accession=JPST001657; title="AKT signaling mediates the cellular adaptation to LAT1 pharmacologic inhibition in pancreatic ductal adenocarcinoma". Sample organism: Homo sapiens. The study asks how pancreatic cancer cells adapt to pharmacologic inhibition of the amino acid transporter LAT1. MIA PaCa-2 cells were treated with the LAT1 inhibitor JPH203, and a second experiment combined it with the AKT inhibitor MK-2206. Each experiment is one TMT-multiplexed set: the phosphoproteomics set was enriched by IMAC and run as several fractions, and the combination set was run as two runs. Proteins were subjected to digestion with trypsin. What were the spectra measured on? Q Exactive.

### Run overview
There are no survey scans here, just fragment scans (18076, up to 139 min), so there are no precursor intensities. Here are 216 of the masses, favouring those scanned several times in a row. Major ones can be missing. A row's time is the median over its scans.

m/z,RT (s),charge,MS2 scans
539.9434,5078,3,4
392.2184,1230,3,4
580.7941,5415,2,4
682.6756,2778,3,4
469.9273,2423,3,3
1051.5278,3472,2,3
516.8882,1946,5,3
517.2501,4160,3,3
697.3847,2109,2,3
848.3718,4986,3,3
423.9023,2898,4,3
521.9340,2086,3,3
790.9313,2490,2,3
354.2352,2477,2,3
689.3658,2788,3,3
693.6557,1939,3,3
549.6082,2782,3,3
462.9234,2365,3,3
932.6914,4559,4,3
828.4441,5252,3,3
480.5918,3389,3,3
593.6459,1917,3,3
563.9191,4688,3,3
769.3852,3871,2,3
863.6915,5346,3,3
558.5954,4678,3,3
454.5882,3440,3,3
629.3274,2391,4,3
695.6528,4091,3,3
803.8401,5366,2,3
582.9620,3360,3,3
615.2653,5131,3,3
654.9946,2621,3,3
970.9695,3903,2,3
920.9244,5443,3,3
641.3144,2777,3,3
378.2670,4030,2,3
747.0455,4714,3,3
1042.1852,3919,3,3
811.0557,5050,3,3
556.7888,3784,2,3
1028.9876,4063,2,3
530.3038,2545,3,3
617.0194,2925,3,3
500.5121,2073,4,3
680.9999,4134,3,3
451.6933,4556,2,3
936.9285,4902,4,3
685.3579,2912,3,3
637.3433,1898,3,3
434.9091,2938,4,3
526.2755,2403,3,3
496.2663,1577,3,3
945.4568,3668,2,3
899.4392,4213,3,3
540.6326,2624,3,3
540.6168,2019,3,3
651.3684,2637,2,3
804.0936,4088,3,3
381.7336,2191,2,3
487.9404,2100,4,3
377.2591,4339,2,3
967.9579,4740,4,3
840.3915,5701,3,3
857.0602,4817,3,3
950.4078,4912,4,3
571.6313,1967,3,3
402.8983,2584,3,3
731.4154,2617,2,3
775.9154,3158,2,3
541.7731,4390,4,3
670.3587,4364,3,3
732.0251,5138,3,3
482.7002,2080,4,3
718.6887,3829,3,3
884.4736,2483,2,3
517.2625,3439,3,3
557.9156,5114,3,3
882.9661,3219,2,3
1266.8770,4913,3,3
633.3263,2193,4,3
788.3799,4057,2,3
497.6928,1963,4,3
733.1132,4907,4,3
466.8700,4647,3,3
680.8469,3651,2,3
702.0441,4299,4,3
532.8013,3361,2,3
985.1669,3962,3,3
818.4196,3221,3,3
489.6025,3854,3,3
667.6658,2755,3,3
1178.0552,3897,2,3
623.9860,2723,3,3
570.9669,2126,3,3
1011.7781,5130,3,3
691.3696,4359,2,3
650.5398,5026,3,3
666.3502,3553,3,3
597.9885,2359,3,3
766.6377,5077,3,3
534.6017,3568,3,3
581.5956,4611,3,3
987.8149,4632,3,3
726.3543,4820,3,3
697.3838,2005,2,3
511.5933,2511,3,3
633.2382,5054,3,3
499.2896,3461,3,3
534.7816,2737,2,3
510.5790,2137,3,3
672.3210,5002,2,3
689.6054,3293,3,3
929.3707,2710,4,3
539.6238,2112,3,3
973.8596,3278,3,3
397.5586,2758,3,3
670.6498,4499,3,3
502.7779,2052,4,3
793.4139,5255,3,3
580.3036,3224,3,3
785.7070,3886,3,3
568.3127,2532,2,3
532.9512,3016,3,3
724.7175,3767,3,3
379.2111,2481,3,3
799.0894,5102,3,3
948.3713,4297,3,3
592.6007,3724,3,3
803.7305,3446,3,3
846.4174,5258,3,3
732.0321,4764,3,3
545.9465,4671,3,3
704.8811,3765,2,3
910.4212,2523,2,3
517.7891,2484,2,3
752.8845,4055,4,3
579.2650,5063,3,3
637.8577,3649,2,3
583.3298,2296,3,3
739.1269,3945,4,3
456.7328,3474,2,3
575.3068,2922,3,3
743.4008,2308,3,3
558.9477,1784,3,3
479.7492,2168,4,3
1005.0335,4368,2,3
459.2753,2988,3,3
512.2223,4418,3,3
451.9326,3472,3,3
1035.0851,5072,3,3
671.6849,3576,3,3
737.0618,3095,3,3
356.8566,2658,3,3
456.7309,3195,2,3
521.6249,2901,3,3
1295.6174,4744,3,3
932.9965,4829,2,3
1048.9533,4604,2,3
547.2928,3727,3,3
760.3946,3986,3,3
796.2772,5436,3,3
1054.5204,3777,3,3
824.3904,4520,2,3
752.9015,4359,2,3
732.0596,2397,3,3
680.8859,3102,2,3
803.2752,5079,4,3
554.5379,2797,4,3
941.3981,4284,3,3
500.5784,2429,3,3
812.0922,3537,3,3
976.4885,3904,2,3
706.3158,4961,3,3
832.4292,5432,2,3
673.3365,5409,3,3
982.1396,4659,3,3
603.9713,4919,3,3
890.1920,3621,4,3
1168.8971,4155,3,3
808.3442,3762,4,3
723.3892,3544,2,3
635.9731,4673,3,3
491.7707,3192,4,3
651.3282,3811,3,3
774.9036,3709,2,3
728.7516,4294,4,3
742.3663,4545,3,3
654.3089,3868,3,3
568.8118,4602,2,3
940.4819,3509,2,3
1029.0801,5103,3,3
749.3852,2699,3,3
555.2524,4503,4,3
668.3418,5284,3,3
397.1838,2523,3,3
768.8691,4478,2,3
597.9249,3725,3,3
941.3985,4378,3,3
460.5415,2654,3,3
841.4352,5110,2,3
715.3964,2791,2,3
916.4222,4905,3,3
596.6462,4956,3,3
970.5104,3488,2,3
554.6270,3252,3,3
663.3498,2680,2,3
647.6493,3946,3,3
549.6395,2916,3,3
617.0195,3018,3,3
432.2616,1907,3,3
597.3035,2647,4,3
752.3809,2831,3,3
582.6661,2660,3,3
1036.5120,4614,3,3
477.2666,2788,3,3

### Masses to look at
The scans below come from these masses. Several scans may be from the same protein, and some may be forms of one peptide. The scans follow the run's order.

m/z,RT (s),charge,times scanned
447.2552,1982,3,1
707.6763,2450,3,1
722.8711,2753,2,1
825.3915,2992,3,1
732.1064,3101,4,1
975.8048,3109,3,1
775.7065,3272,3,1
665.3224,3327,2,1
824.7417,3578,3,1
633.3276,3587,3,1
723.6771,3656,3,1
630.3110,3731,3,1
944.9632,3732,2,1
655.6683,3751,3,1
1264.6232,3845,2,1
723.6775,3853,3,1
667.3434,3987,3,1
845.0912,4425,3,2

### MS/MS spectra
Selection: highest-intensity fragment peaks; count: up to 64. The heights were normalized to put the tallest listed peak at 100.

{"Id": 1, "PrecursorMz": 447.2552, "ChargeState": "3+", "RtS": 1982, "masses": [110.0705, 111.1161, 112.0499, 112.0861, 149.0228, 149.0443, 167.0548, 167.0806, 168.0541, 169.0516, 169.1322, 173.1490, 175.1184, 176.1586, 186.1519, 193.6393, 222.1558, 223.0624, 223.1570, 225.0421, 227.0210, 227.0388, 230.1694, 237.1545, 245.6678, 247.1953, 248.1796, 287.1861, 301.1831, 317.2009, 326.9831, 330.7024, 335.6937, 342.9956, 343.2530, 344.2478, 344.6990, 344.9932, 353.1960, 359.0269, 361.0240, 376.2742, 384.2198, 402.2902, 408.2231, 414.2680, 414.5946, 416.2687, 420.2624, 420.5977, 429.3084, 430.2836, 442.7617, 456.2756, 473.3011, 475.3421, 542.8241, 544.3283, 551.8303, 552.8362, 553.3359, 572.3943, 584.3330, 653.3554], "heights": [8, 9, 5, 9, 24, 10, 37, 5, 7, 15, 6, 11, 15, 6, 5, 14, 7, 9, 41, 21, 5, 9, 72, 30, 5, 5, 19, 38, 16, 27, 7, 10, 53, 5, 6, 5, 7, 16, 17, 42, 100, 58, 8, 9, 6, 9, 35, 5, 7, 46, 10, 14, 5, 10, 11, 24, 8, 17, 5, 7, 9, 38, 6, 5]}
Explained peaks: 376.2742 y1 +K[TMT6plex]; 475.3421 y2 +V; 572.3943 y3 +P; 193.6393 b1++ +[TMT6plex]-R; 473.3011 b2 +S; 237.1545 b2++; 301.1831 b3++ +Q; 456.2756 b2-NH3; 584.3330 b3-NH3; 335.6937 b4-H3PO4++; 384.2198 b5-H3PO4++; 414.5946 p-H3PO4+++; 112.0861 imm R-NH3; 230.1694 whole tag
Assignment: [TMT6plex]-RSQS[Phospho]PVK[TMT6plex] (0.99)

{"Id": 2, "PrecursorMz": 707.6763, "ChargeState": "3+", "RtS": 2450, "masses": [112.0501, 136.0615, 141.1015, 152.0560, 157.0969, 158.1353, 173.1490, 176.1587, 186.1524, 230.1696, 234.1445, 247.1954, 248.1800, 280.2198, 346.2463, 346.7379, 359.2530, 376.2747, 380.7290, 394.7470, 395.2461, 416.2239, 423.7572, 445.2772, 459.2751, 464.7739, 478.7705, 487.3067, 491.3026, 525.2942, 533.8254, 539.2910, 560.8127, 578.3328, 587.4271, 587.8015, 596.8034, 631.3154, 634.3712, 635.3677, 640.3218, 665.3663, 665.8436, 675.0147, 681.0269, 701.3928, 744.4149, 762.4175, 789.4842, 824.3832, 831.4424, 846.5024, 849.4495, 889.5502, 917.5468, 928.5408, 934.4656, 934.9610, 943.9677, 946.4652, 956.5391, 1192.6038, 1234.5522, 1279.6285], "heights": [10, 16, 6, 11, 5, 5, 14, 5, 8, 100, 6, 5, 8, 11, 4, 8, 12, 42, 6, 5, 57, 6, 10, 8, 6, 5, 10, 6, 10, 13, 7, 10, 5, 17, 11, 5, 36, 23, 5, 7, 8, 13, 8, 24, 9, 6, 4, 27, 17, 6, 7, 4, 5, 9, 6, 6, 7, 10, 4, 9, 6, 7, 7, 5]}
Explained peaks: 376.2747 y1 +K[TMT6plex]; 491.3026 y2 +D; 578.3328 y3 +S; 665.3663 y4 +S; 762.4175 y5 +P; 587.4271 b1 +[TMT6plex]-K[TMT6plex]; 789.4842 b3 +SD; 395.2461 b3++; 846.5024 b4 +G; 423.7572 b4++; 917.5468 b5 +A; 459.2751 b5++; 539.2910 b6++ +C[Carbamidomethyl]; 1192.6038 b7 +D; 596.8034 b7++; 831.4424 y6-H3PO4; 416.2239 y6-H3PO4++; 946.4652 y7-H3PO4; 1234.5522 y10-H3PO4; 587.8015 b7-H2O++; 631.3154 b8-H3PO4++; 824.3832 b12-H3PO4++; 889.5502 a5; 675.0147 p-H3PO4+++; 230.1696 whole tag
Assignment: [TMT6plex]-K[TMT6plex]SDGAC[Carbamidomethyl]DS[Phospho]PSSDK[TMT6plex] (0.99)

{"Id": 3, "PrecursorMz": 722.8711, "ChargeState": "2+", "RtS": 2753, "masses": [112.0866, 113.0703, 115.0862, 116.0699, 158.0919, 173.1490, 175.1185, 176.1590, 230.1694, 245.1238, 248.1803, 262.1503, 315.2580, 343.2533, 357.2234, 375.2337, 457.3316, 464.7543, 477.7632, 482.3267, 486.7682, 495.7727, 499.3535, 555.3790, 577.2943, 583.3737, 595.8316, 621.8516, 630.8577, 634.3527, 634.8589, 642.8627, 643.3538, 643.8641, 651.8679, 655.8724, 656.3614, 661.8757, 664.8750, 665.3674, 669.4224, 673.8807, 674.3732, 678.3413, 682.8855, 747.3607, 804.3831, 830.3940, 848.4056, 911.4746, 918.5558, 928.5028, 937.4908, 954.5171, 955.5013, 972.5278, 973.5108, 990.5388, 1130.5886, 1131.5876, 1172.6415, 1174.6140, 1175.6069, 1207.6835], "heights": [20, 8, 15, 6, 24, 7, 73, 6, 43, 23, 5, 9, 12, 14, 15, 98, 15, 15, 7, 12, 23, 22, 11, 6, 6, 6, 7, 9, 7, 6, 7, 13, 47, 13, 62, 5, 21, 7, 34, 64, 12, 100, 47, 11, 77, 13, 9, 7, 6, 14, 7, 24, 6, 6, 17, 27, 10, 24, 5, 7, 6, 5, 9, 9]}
Explained peaks: 175.1185 y1 +R; 262.1503 y2 +S; 375.2337 y3 +L; 577.2943 y5 +SD; 678.3413 y6 +T; 343.2533 b1 +[TMT6plex]-L; 499.3535 b2 +R; 158.0919 y1-NH3; 245.1238 y2-NH3; 357.2234 y3-H2O; 747.3607 y7-H3PO4; 848.4056 y8-H3PO4; 482.3267 b2-NH3; 583.3737 b3-NH3; 669.4224 b4-H3PO4; 972.5278 b7-H3PO4; 486.7682 b7-H3PO4++; 1172.6415 b9-H3PO4; 315.2580 a1; 673.8807 p-H3PO4++; 112.0866 imm R-NH3; 230.1694 whole tag
Assignment: [TMT6plex]-LRTS[Phospho]TSDLSR (0.90)

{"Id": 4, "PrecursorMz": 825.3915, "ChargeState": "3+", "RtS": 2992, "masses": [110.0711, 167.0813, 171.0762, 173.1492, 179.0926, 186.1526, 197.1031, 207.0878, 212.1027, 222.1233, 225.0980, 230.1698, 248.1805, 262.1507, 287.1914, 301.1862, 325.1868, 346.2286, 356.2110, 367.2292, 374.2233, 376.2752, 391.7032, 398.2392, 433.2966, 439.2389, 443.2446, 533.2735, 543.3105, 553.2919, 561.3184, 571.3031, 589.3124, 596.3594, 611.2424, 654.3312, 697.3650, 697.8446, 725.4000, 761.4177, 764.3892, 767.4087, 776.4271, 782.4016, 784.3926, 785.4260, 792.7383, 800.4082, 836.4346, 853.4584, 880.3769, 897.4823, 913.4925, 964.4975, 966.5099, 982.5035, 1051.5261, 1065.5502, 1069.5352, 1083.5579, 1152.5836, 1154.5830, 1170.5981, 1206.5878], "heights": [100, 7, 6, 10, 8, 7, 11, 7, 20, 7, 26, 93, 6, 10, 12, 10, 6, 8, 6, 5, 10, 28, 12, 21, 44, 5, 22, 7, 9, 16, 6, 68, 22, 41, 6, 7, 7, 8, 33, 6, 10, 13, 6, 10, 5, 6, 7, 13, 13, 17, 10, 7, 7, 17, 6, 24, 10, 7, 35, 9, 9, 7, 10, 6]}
Explained peaks: 376.2752 y1 +K[TMT6plex]; 433.2966 y2 +G; 596.3594 y3 +Y; 725.4000 y4 +E; 853.4584 y5 +Q; 982.5035 y6 +E; 1069.5352 y7 +S; 1206.5878 y8 +H; 697.8446 y10++ +TS; 287.1914 b1 +[TMT6plex]-G; 374.2233 b2 +S; 589.3124 b4 +SQ; 800.4082 b6 +PN; 913.4925 b7 +L; 836.4346 y5-NH3; 964.4975 y6-H2O; 1051.5261 y7-H2O; 356.2110 b2-H2O; 443.2446 b3-H2O; 571.3031 b4-H2O; 782.4016 b6-H2O; 1083.5579 b9-H3PO4; 1170.5981 b10-H3PO4; 654.3312 b11-H3PO4++; 346.2286 a2; 561.3184 a4; 792.7383 p-H3PO4+++; 197.1031 int SH-CO; 207.0878 int SH-H2O; 212.1027 int PN; 225.0980 int SH; 325.1868 int PNL; 110.0711 imm H; 230.1698 whole tag
Assignment: [TMT6plex]-GSSQPNLS[Phospho]TSHSEQEYGK[TMT6plex] (0.40); else [TMT6plex]-GSSQPNLST[Phospho]SHSEQEYGK[TMT6plex] (0.35); else [TMT6plex]-GSSQPNLSTS[Phospho]HSEQEYGK[TMT6plex] (0.20)

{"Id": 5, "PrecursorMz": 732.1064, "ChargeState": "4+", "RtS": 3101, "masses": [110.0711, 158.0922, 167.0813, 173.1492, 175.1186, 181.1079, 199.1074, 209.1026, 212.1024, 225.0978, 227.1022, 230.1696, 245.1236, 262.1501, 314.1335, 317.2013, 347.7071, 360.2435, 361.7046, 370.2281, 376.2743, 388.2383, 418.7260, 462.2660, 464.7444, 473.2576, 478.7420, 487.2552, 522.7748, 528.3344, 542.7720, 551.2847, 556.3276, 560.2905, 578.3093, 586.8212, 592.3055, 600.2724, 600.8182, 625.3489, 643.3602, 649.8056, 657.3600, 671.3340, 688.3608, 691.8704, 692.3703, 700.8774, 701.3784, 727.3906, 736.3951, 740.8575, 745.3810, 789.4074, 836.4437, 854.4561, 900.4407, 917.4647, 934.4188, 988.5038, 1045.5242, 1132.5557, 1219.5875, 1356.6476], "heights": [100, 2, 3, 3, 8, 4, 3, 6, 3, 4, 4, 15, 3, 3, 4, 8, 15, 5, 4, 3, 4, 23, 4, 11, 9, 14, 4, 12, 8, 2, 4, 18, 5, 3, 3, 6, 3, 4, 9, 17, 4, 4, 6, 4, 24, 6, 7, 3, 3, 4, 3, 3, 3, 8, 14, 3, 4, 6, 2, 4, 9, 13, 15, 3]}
Explained peaks: 175.1186 y1 +R; 262.1501 y2 +S; 462.2660 y4 +SL; 688.3608 y6 +PE; 789.4074 y7 +T; 917.4647 y8 +Q; 988.5038 y9 +A; 1045.5242 y10 +G; 1132.5557 y11 +S; 1219.5875 y12 +S; 1356.6476 y13 +H; 317.2013 b1 +[TMT6plex]-S; 388.2383 b2 +A; 556.3276 b4 +PA; 934.4188 b7 +S[Phospho]PN; 600.2724 b10++ +HAG; 649.8056 b11++ +V; 158.0922 y1-NH3; 245.1236 y2-NH3; 671.3340 y6-NH3; 900.4407 y8-NH3; 370.2281 b2-H2O; 625.3489 b5-H3PO4; 836.4437 b7-H3PO4; 487.2552 b8-H3PO4++; 522.7748 b9-H3PO4++; 551.2847 b10-H3PO4++; 600.8182 b11-H3PO4++; 657.3600 b12-H3PO4++; 700.8774 b13-H3PO4++; 740.8575 b13-H2O++; 736.3951 b14-H3PO4++; 360.2435 a2; 528.3344 a4; 181.1079 int HA-CO; 199.1074 int TP; 209.1026 int HA; 212.1024 int PN; 225.0978 int HS; 227.1022 int PE; 314.1335 int PES; 110.0711 imm H; 230.1696 whole tag; 701.3784 b13-H3PO4++ isotope
Assignment: [TMT6plex]-SAPAS[Phospho]PNHAGVLSAHSSGAQTPESLSR (0.99)

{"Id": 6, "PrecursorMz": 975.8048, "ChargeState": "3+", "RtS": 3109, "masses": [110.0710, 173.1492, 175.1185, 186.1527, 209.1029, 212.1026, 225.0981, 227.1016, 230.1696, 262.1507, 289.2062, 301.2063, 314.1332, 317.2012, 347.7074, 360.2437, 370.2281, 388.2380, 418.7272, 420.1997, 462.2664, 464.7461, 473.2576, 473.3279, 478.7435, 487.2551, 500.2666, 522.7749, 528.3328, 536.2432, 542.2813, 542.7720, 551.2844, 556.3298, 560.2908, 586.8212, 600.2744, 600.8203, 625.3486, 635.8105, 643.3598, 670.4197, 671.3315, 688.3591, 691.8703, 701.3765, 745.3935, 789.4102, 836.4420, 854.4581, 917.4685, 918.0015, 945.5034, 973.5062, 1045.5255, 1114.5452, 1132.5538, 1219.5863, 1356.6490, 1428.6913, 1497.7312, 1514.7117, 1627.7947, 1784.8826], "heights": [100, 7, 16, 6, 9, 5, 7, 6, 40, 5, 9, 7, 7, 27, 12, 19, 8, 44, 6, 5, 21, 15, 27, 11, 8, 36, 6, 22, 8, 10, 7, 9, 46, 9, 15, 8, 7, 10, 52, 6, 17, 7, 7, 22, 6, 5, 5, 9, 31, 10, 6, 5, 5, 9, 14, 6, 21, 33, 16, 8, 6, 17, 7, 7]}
Same neutral mass as scan 5, in a different charge state and at about the same time. Recurring here: scan 5's y4, y6, y7, y8, y10, y11, y12 and y13.
Explained peaks: 175.1185 y1 +R; 262.1507 y2 +S; 462.2664 y4 +SL; 688.3591 y6 +PE; 789.4102 y7 +T; 917.4685 y8 +Q; 1045.5255 y10 +GA; 1132.5538 y11 +S; 1219.5863 y12 +S; 1356.6490 y13 +H; 1514.7117 y15 +SA; 1627.7947 y16 +L; 317.2012 b1 +[TMT6plex]-S; 388.2380 b2 +A; 556.3298 b4 +PA; 536.2432 b8++; 600.2744 b10++ +AG; 671.3315 y6-NH3; 1114.5452 y11-H2O; 370.2281 b2-H2O; 625.3486 b5-H3PO4; 836.4420 b7-H3PO4; 973.5062 b8-H3PO4; 487.2551 b8-H3PO4++; 522.7749 b9-H3PO4++; 551.2844 b10-H3PO4++; 600.8203 b11-H3PO4++; 289.2062 a1; 360.2437 a2; 528.3328 a4; 209.1029 int HA; 212.1026 int PN; 225.0981 int HS; 227.1016 int PE; 314.1332 int PES; 420.1997 int PNHA; 110.0710 imm H; 230.1696 whole tag
Assignment: [TMT6plex]-SAPAS[Phospho]PNHAGVLSAHSSGAQTPESLSR (0.99)

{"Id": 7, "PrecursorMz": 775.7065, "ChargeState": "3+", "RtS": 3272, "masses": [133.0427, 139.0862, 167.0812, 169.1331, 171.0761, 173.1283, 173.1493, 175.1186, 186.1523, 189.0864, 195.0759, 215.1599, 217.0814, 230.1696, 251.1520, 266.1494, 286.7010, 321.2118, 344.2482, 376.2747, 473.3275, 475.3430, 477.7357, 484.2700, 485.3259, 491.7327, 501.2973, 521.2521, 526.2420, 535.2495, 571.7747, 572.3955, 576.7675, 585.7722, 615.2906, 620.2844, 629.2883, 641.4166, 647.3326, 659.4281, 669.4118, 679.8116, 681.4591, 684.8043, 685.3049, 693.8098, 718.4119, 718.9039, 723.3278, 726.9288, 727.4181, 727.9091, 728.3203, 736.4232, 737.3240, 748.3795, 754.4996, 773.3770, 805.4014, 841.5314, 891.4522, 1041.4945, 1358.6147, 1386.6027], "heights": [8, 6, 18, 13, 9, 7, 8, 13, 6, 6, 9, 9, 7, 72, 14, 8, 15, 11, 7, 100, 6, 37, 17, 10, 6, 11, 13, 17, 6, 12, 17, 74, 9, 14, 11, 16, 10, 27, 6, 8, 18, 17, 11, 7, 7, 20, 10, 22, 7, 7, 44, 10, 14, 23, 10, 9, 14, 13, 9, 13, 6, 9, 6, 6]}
Explained peaks: 376.2747 y1 +K[TMT6plex]; 475.3430 y2 +V; 572.3955 y3 +P; 286.7010 y3++; 501.2973 b2 +[TMT6plex]-RD; 251.1520 b2++; 491.7327 b6++; 535.2495 b7++ +S; 585.7722 b8++ +T; 629.2883 b9++ +S; 1386.6027 b10 +E; 693.8098 b10++; 737.3240 b11++ +S; 641.4166 y4-H3PO4; 321.2118 y4-H3PO4++; 754.4996 y5-H3PO4; 841.5314 y6-H3PO4; 484.2700 b2-NH3; 647.3326 b3-NH3; 748.3795 b4-NH3; 805.4014 b5-NH3; 526.2420 b7-H2O++; 576.7675 b8-H2O++; 620.2844 b9-H2O++; 684.8043 b10-H2O++; 728.3203 b11-H2O++; 1358.6147 a10; 171.0761 int ST-H2O; 189.0864 int ST; 217.0814 int SE; 133.0427 imm C(cam); 230.1696 whole tag; 685.3049 b10-H2O++ isotope
Assignment: [TMT6plex]-RDYTGC[Carbamidomethyl]STSESLS[Phospho]PVK[TMT6plex] (0.85)

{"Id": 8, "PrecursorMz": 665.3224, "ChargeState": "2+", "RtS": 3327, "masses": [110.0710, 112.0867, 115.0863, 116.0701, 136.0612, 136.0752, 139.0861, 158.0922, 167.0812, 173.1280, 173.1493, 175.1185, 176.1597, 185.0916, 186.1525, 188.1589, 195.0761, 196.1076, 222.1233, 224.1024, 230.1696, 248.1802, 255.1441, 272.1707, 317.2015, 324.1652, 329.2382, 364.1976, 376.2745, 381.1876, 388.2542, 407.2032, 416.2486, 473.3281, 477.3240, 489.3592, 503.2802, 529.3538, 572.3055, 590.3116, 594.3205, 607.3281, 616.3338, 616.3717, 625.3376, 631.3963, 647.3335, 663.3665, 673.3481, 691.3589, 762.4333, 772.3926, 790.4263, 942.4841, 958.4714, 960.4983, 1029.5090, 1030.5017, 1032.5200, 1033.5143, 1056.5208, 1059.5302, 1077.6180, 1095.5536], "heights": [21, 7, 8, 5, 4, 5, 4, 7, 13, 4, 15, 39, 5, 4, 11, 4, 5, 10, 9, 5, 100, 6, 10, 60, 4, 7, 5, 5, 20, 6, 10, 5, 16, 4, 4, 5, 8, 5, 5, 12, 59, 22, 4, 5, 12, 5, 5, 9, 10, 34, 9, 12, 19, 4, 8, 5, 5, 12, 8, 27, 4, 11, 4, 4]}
Explained peaks: 175.1185 y1 +R; 272.1707 y2 +P; 416.2486 b1 +[TMT6plex]-W; 503.2802 b2 +S; 590.3116 b3 +S; 691.3589 b4 +T; 790.4263 b5 +V; 158.0922 y1-NH3; 255.1441 y2-NH3; 572.3055 b3-H2O; 673.3481 b4-H2O; 960.4983 b7-H3PO4; 388.2542 a1; 663.3665 a4; 762.4333 a5; 616.3338 p-H3PO4++; 112.0867 imm R-NH3; 230.1696 whole tag
Assignment: [TMT6plex]-WSSTVTS[Phospho]PR (0.95)

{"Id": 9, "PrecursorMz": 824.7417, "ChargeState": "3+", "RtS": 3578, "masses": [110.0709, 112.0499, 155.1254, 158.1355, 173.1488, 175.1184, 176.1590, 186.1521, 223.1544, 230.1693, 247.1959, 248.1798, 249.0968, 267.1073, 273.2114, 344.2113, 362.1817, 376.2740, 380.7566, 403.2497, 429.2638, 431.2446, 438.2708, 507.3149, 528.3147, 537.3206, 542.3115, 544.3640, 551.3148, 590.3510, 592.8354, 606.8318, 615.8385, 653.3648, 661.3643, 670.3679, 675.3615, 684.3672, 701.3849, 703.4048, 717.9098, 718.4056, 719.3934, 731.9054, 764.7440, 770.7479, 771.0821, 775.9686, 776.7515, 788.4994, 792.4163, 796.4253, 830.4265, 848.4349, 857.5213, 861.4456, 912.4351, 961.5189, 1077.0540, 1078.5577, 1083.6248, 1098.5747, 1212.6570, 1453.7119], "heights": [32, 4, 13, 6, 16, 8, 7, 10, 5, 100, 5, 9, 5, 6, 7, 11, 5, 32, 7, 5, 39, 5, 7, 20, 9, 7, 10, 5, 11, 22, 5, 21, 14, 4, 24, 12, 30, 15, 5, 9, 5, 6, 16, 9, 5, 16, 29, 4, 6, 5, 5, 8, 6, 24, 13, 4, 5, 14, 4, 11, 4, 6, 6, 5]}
Explained peaks: 376.2740 y1 +K[TMT6plex]; 507.3149 y2 +M; 912.4351 y5 +EEM[Oxidation]; 344.2113 b1 +[TMT6plex]-N; 431.2446 b2 +S; 788.4994 b3 +K[TMT6plex]; 590.3510 y3-CH4SO; 719.3934 y4-CH4SO; 848.4349 y5-CH4SO; 961.5189 y6-CH4SO; 1098.5747 y7-CH4SO; 1453.7119 y10-CH4SO; 857.5213 b4-H3PO4; 429.2638 b4-H3PO4++; 1083.6248 b6-H3PO4; 542.3115 b6-H3PO4++; 1212.6570 b7-H3PO4; 606.8318 b7-H3PO4++; 675.3615 b8-H3PO4++; 731.9054 b9-H3PO4++; 796.4253 b10-H3PO4++; 403.2497 a2; 110.0709 imm H; 230.1693 whole tag
Assignment: [TMT6plex]-NSK[TMT6plex]S[Phospho]PEEHLEEM[Oxidation]MK[TMT6plex] (0.98)

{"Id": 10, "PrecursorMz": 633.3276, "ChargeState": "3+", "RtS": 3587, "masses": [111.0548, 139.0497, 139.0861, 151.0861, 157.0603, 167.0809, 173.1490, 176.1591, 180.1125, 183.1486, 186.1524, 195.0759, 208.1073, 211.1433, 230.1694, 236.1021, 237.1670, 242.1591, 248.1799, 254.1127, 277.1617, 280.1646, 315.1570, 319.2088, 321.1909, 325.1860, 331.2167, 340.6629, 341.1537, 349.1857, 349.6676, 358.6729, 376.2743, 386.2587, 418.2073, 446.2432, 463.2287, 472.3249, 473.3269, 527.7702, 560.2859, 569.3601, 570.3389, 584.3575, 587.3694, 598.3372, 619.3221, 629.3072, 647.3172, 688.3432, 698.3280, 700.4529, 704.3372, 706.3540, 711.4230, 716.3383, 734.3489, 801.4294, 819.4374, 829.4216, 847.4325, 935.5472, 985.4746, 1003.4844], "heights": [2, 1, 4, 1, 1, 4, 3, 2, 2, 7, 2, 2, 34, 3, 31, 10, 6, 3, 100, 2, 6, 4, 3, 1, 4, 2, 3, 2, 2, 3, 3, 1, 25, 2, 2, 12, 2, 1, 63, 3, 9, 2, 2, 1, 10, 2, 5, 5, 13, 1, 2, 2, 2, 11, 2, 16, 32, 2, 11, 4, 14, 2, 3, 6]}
Explained peaks: 376.2743 y1 +K[TMT6plex]; 473.3269 y2 +P; 237.1670 y2++; 587.3694 y3 +N; 700.4529 y4 +L; 331.2167 b1 +[TMT6plex]-T; 446.2432 b2 +D; 560.2859 b3 +N; 647.3172 b4 +S; 734.3489 b5 +S; 847.4325 b6 +L; 569.3601 y3-H2O; 570.3389 y3-NH3; 629.3072 b4-H2O; 716.3383 b5-H2O; 829.4216 b6-H2O; 1003.4844 b8-H3PO4; 619.3221 a4; 706.3540 a5; 819.4374 a6; 183.1486 int PL-CO; 211.1433 int PL; 325.1860 int PLN; 230.1694 whole tag
Assignment: [TMT6plex]-TDNSSLSS[Phospho]PLNPK[TMT6plex] (0.85); else [TMT6plex]-TDNSSLS[Phospho]SPLNPK[TMT6plex] (0.15)

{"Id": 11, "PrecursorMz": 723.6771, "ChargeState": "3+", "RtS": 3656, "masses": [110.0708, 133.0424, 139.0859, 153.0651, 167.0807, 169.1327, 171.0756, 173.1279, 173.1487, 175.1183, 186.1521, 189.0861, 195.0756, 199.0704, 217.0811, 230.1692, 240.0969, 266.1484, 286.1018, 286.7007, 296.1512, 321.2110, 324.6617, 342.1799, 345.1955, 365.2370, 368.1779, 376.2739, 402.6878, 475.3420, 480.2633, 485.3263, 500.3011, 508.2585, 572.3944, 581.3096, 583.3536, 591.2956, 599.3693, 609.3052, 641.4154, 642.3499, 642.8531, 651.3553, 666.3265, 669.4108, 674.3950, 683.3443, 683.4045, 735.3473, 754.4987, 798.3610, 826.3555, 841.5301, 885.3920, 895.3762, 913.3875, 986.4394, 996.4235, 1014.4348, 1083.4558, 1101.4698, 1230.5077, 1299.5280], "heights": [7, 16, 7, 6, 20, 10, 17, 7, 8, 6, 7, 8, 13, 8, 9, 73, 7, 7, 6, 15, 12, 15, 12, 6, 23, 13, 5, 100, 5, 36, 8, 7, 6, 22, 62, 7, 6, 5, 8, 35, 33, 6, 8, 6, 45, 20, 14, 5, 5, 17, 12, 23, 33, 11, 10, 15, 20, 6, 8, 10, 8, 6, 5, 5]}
Relative to scan 7, the neutral mass is about 156.09 Da lighter. The peaks in common include scan 7's y1, y2, y3 and y3++. Shifted by that mass: scan 7's b10 to 1230.5077 (b9 here).
Explained peaks: 376.2739 y1 +K[TMT6plex]; 475.3420 y2 +V; 572.3944 y3 +P; 286.7007 y3++; 345.1955 b1 +[TMT6plex]-D; 508.2585 b2 +Y; 609.3052 b3 +T; 666.3265 b4 +G; 826.3555 b5 +C[Carbamidomethyl]; 913.3875 b6 +S; 1014.4348 b7 +T; 1101.4698 b8 +S; 1230.5077 b9 +E; 641.4154 y4-H3PO4; 321.2110 y4-H3PO4++; 754.4987 y5-H3PO4; 841.5301 y6-H3PO4; 591.2956 b3-H2O; 895.3762 b6-H2O; 996.4235 b7-H2O; 1083.4558 b8-H2O; 1299.5280 b10-H2O; 480.2633 a2; 581.3096 a3; 798.3610 a5; 885.3920 a6; 986.4394 a7; 171.0756 int ST-H2O; 189.0861 int ST; 199.0704 int SE-H2O; 217.0811 int SE; 133.0424 imm C(cam); 230.1692 whole tag
Assignment: [TMT6plex]-DYTGC[Carbamidomethyl]STSESLS[Phospho]PVK[TMT6plex] (0.99)

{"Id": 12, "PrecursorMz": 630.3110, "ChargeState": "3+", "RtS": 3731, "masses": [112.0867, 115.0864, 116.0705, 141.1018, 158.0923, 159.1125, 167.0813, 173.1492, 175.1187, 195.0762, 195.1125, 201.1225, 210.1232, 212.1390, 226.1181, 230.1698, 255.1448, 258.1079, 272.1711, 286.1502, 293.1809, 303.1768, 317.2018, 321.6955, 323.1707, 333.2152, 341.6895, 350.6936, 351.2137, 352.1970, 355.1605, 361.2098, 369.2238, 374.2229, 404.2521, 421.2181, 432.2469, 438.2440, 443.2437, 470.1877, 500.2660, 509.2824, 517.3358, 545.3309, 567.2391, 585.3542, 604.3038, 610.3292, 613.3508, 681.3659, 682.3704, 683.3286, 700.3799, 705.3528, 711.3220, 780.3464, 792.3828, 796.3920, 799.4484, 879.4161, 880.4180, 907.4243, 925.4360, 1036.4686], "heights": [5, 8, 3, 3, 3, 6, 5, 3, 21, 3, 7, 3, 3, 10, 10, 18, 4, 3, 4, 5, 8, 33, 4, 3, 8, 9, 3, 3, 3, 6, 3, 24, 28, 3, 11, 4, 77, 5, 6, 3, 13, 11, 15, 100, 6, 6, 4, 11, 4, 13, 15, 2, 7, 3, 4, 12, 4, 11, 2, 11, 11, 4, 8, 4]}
Explained peaks: 175.1187 y1 +R; 303.1768 y2 +Q; 604.3038 y5 +SVD; 705.3528 y6 +T; 792.3828 y7 +S; 879.4161 y8 +S; 317.2018 b1 +[TMT6plex]-S; 374.2229 b2 +G; 711.3220 b5 +S[Phospho]GI; 158.0923 y1-NH3; 286.1502 y2-NH3; 443.2437 b3-H3PO4; 500.2660 b4-H3PO4; 613.3508 b5-H3PO4; 700.3799 b6-H3PO4; 780.3464 b6-H2O; 799.4484 b7-H3PO4; 683.3286 a5; 112.0867 imm R-NH3; 230.1698 whole tag; 880.4180 y8 isotope
Assignment: [TMT6plex]-SGS[Phospho]GISVISSTSVDQR (0.99)

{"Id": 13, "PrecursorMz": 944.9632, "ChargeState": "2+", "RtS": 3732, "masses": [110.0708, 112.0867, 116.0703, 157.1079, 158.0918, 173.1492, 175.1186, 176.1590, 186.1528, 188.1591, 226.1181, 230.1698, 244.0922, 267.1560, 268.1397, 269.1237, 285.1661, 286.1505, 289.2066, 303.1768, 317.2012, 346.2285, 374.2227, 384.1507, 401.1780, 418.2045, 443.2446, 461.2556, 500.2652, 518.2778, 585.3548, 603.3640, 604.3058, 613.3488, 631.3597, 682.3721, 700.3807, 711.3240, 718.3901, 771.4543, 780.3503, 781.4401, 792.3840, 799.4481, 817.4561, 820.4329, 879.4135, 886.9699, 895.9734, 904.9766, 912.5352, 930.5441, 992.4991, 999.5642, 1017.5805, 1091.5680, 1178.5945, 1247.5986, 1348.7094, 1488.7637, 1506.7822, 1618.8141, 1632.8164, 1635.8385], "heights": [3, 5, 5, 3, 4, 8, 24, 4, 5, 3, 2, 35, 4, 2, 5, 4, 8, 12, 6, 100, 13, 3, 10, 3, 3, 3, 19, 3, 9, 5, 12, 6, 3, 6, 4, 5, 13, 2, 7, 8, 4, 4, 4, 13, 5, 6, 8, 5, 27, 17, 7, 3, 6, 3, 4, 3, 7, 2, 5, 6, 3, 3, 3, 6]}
Same neutral mass as scan 12, in a different charge state and at about the same time. The peaks in common include scan 12's b1, b2, b5, y1, y2, y5, y7 and y8.
Explained peaks: 175.1186 y1 +R; 303.1768 y2 +Q; 418.2045 y3 +D; 604.3058 y5 +SV; 792.3840 y7 +ST; 879.4135 y8 +S; 992.4991 y9 +I; 1091.5680 y10 +V; 1178.5945 y11 +S; 1348.7094 y13 +GI; 317.2012 b1 +[TMT6plex]-S; 374.2227 b2 +G; 711.3240 b5 +S[Phospho]GI; 157.1079 y1-H2O; 158.0918 y1-NH3; 285.1661 y2-H2O; 286.1505 y2-NH3; 401.1780 y3-NH3; 443.2446 b3-H3PO4; 500.2652 b4-H3PO4; 613.3488 b5-H3PO4; 700.3807 b6-H3PO4; 780.3503 b6-H2O; 799.4481 b7-H3PO4; 912.5352 b8-H3PO4; 999.5642 b9-H3PO4; 1488.7637 b14-H3PO4; 289.2066 a1; 346.2285 a2; 895.9734 p-H3PO4++; 244.0922 int DQ; 112.0867 imm R-NH3; 230.1698 whole tag
Assignment: [TMT6plex]-SGS[Phospho]GISVISSTSVDQR (0.95)

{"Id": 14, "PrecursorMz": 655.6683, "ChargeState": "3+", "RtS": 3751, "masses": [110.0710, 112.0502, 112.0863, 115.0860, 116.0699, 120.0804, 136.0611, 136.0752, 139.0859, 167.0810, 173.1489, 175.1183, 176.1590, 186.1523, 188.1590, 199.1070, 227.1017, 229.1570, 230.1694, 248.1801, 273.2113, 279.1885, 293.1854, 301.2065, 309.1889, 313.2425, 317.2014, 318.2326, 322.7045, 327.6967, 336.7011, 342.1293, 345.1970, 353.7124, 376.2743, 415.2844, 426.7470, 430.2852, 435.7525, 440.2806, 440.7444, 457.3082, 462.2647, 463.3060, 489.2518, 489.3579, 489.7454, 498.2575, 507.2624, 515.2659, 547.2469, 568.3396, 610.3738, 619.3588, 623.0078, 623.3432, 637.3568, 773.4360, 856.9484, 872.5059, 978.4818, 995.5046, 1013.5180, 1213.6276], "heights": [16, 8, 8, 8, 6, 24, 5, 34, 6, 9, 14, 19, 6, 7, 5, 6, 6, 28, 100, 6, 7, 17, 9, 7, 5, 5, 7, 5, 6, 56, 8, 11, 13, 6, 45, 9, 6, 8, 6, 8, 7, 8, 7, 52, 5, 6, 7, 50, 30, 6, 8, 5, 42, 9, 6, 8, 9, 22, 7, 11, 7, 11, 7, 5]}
Explained peaks: 376.2743 y1 +K[TMT6plex]; 463.3060 y2 +S; 610.3738 y3 +F; 773.4360 y4 +Y; 872.5059 y5 +V; 1213.6276 y8 +PED; 301.2065 b1 +[TMT6plex]-A; 457.3082 b2 +R; 229.1570 b2++; 293.1854 b3++ +Q; 547.2469 b7++; 440.2806 b2-NH3; 568.3396 b3-NH3; 327.6967 b4-H3PO4++; 440.7444 b6-H3PO4++; 995.5046 b7-H3PO4; 498.2575 b7-H3PO4++; 273.2113 a1; 623.0078 p-H3PO4+++; 199.1070 int PE-CO; 227.1017 int PE; 342.1293 int PED; 112.0863 imm R-NH3; 120.0804 imm F; 136.0752 imm Y; 230.1694 whole tag; 623.3432 p-H3PO4+++ isotope
Assignment: [TMT6plex]-ARQS[Phospho]PEDVYFSK[TMT6plex] (0.99)

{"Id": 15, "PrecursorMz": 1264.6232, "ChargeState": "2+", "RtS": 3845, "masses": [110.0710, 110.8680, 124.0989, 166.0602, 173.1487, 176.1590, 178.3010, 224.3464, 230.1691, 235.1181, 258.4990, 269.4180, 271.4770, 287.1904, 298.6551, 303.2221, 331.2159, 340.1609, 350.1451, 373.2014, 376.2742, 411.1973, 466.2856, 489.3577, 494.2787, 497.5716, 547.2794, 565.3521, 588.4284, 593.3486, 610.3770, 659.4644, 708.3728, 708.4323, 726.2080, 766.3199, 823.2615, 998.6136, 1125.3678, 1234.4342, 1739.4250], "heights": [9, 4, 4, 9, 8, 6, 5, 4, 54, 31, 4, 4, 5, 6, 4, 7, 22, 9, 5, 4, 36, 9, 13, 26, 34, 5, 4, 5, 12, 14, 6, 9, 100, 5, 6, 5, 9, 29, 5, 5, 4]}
Explained peaks: 376.2742 y1 +K[TMT6plex]; 489.3577 y2 +L; 588.4284 y3 +V; 659.4644 y4 +A; 998.6136 y7 +PNQ; 331.2159 b1 +[TMT6plex]-T; 494.2787 b2 +Y; 593.3486 b3 +V; 708.3728 b4 +D; 303.2221 a1; 466.2856 a2; 565.3521 a3; 235.1181 int PH; 340.1609 int PNQ; 350.1451 int DPH; 411.1973 int PNQA; 823.2615 int PHT[Phospho]YED; 110.0710 imm H; 230.1691 whole tag
Assignment: [TMT6plex]-TYVDPHT[Phospho]YEDPNQAVLK[TMT6plex] (0.55); else [TMT6plex]-TYVDPHTY[Phospho]EDPNQAVLK[TMT6plex] (0.40)

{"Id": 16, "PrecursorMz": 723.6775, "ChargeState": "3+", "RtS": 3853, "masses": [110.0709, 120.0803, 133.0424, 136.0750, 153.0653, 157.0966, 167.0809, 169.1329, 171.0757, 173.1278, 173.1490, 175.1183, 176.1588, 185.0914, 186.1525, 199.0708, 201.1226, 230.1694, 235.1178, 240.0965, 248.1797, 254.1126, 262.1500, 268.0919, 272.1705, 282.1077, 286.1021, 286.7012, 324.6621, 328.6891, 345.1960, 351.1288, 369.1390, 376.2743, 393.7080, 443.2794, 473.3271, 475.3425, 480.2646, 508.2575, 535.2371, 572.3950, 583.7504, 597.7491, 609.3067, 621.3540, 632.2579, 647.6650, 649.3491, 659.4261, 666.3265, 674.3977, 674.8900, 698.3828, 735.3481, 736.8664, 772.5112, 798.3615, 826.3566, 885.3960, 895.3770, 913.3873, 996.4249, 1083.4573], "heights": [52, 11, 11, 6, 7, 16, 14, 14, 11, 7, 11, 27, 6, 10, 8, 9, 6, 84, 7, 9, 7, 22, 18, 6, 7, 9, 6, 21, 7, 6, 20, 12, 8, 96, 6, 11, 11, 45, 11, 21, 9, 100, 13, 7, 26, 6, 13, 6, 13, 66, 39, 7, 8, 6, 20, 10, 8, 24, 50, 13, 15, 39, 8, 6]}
Explained peaks: 376.2743 y1 +K[TMT6plex]; 475.3425 y2 +V; 572.3950 y3 +P; 286.7012 y3++; 659.4261 y4 +S; 772.5112 y5 +L; 345.1960 b1 +[TMT6plex]-D; 508.2575 b2 +Y; 609.3067 b3 +T; 666.3265 b4 +G; 826.3566 b5 +C[Carbamidomethyl]; 913.3873 b6 +S; 895.3770 b6-H2O; 996.4249 b7-H2O; 1083.4573 b8-H3PO4; 480.2646 a2; 798.3615 a5; 885.3960 a6; 157.0966 int SP-CO; 167.0809 int SP-H2O; 173.1278 int SL-CO; 185.0914 int SP; 201.1226 int SL; 133.0424 imm C(cam); 136.0750 imm Y; 230.1694 whole tag
Assignment: [TMT6plex]-DYTGC[Carbamidomethyl]STS[Phospho]ESLSPVK[TMT6plex] (0.45); else [TMT6plex]-DYTGC[Carbamidomethyl]STSES[Phospho]LSPVK[TMT6plex] (0.45); else [TMT6plex]-DYTGC[Carbamidomethyl]ST[Phospho]SESLSPVK[TMT6plex] (0.05)

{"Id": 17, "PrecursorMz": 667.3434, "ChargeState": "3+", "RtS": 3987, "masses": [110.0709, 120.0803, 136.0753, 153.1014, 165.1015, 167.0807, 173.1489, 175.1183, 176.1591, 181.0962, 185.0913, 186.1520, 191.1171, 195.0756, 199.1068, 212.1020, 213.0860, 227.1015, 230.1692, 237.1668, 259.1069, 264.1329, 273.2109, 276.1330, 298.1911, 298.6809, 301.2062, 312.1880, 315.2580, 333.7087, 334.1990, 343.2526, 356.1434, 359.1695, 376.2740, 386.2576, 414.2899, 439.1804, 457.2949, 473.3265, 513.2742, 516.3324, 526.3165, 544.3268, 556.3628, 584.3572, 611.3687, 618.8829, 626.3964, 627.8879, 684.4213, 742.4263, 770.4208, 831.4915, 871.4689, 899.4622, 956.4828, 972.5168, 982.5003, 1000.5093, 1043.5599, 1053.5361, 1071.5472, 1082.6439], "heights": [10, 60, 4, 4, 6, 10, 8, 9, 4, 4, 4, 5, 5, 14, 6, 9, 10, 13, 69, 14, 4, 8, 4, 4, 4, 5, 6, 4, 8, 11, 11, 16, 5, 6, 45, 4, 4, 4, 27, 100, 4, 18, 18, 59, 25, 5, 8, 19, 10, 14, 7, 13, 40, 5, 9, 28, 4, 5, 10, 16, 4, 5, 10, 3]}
Explained peaks: 376.2740 y1 +K[TMT6plex]; 473.3265 y2 +P; 237.1668 y2++; 343.2526 b1 +[TMT6plex]-L; 457.2949 b2 +N; 544.3268 b3 +S; 770.4208 b5 +PE; 899.4622 b6 +E; 1000.5093 b7 +T; 1071.5472 b8 +A; 556.3628 y3-H3PO4; 684.4213 y4-H3PO4; 831.4915 y5-H3PO4; 526.3165 b3-H2O; 982.5003 b7-H2O; 1053.5361 b8-H2O; 315.2580 a1; 516.3324 a3; 742.4263 a5; 871.4689 a6; 972.5168 a7; 167.0807 int SP-H2O; 185.0913 int SP; 199.1068 int PE-CO; 227.1015 int PE; 276.1330 int FQ; 356.1434 int PEE; 120.0803 imm F; 230.1692 whole tag
Assignment: [TMT6plex]-LNSPEETAFQT[Phospho]PK[TMT6plex] (0.99)

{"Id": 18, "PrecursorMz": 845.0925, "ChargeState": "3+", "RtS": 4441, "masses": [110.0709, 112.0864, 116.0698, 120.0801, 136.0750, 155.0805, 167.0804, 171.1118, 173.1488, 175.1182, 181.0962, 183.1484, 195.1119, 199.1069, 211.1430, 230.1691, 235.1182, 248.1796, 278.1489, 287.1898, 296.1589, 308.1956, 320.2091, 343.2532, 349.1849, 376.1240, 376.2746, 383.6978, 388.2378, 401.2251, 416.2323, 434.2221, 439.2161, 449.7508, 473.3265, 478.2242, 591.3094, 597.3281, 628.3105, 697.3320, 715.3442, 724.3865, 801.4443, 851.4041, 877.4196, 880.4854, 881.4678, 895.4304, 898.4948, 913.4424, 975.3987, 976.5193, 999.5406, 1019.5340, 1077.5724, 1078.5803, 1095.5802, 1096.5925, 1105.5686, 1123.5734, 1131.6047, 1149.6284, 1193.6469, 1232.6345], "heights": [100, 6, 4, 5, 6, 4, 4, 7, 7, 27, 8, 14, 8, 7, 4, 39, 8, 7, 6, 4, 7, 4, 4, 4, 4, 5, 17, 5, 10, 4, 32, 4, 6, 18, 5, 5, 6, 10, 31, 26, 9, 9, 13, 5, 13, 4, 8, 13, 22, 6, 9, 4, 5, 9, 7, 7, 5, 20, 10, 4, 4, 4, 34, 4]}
Explained peaks: none
Assignment: no peptide assigned

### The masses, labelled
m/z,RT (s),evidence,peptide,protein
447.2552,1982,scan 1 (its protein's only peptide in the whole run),[TMT6plex]-RSQS[Phospho]PVK[TMT6plex],PABIR2 (rests on one peptide)
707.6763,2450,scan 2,[TMT6plex]-K[TMT6plex]SDGAC[Carbamidomethyl]DS[Phospho]PSSDK[TMT6plex],BAZ1B
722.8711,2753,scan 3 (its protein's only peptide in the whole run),[TMT6plex]-LRTS[Phospho]TSDLSR,ARHGAP21 (rests on one peptide)
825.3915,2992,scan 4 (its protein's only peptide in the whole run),[TMT6plex]-GSSQPNLS[Phospho]TSHSEQEYGK[TMT6plex] (site uncertain),EPN2 (or a close relative) (rests on one peptide)
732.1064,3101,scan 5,[TMT6plex]-SAPAS[Phospho]PNHAGVLSAHSSGAQTPESLSR,FOXK2
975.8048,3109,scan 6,[TMT6plex]-SAPAS[Phospho]PNHAGVLSAHSSGAQTPESLSR,FOXK2
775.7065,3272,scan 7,[TMT6plex]-RDYTGC[Carbamidomethyl]STSESLS[Phospho]PVK[TMT6plex],MPZL1
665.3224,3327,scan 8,[TMT6plex]-WSSTVTS[Phospho]PR,VRK3
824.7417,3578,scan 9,[TMT6plex]-NSK[TMT6plex]S[Phospho]PEEHLEEM[Oxidation]MK[TMT6plex],BAZ1B
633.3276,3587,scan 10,[TMT6plex]-TDNSSLSS[Phospho]PLNPK[TMT6plex] (site uncertain),BAZ1B
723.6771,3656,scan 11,[TMT6plex]-DYTGC[Carbamidomethyl]STSESLS[Phospho]PVK[TMT6plex],MPZL1
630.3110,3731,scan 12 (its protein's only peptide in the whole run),[TMT6plex]-SGS[Phospho]GISVISSTSVDQR,ITSN1 (rests on one peptide)
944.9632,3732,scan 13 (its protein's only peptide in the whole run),[TMT6plex]-SGS[Phospho]GISVISSTSVDQR,ITSN1 (rests on one peptide)
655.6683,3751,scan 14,[TMT6plex]-ARQS[Phospho]PEDVYFSK[TMT6plex],EPHA2
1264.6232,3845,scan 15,[TMT6plex]-TYVDPHT[Phospho]YEDPNQAVLK[TMT6plex] (site uncertain),EPHA2
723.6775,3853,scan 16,[TMT6plex]-DYTGC[Carbamidomethyl]STS[Phospho]ESLSPVK[TMT6plex] (site uncertain),MPZL1
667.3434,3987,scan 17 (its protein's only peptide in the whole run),[TMT6plex]-LNSPEETAFQT[Phospho]PK[TMT6plex],NDC1 (rests on one peptide)
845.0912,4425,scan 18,unknown,-

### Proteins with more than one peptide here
- Scans 2, 9 and 10: 3 peptides of Tyrosine-protein kinase BAZ1B (BAZ1B, Q9UIG0). These scans cover residues 151-163, 323-335 and 358-371 of its 1483 residues.
- Scans 7, 11 and 16: 2 peptides of Myelin protein zero-like protein 1 (MPZL1, O95297). These scans cover residues 198-213 of its 269 residues.
- Scans 14 and 15: 2 peptides of Ephrin type-A receptor 2 (EPHA2, P29317). These scans cover residues 567-578 and 587-603 of its 976 residues.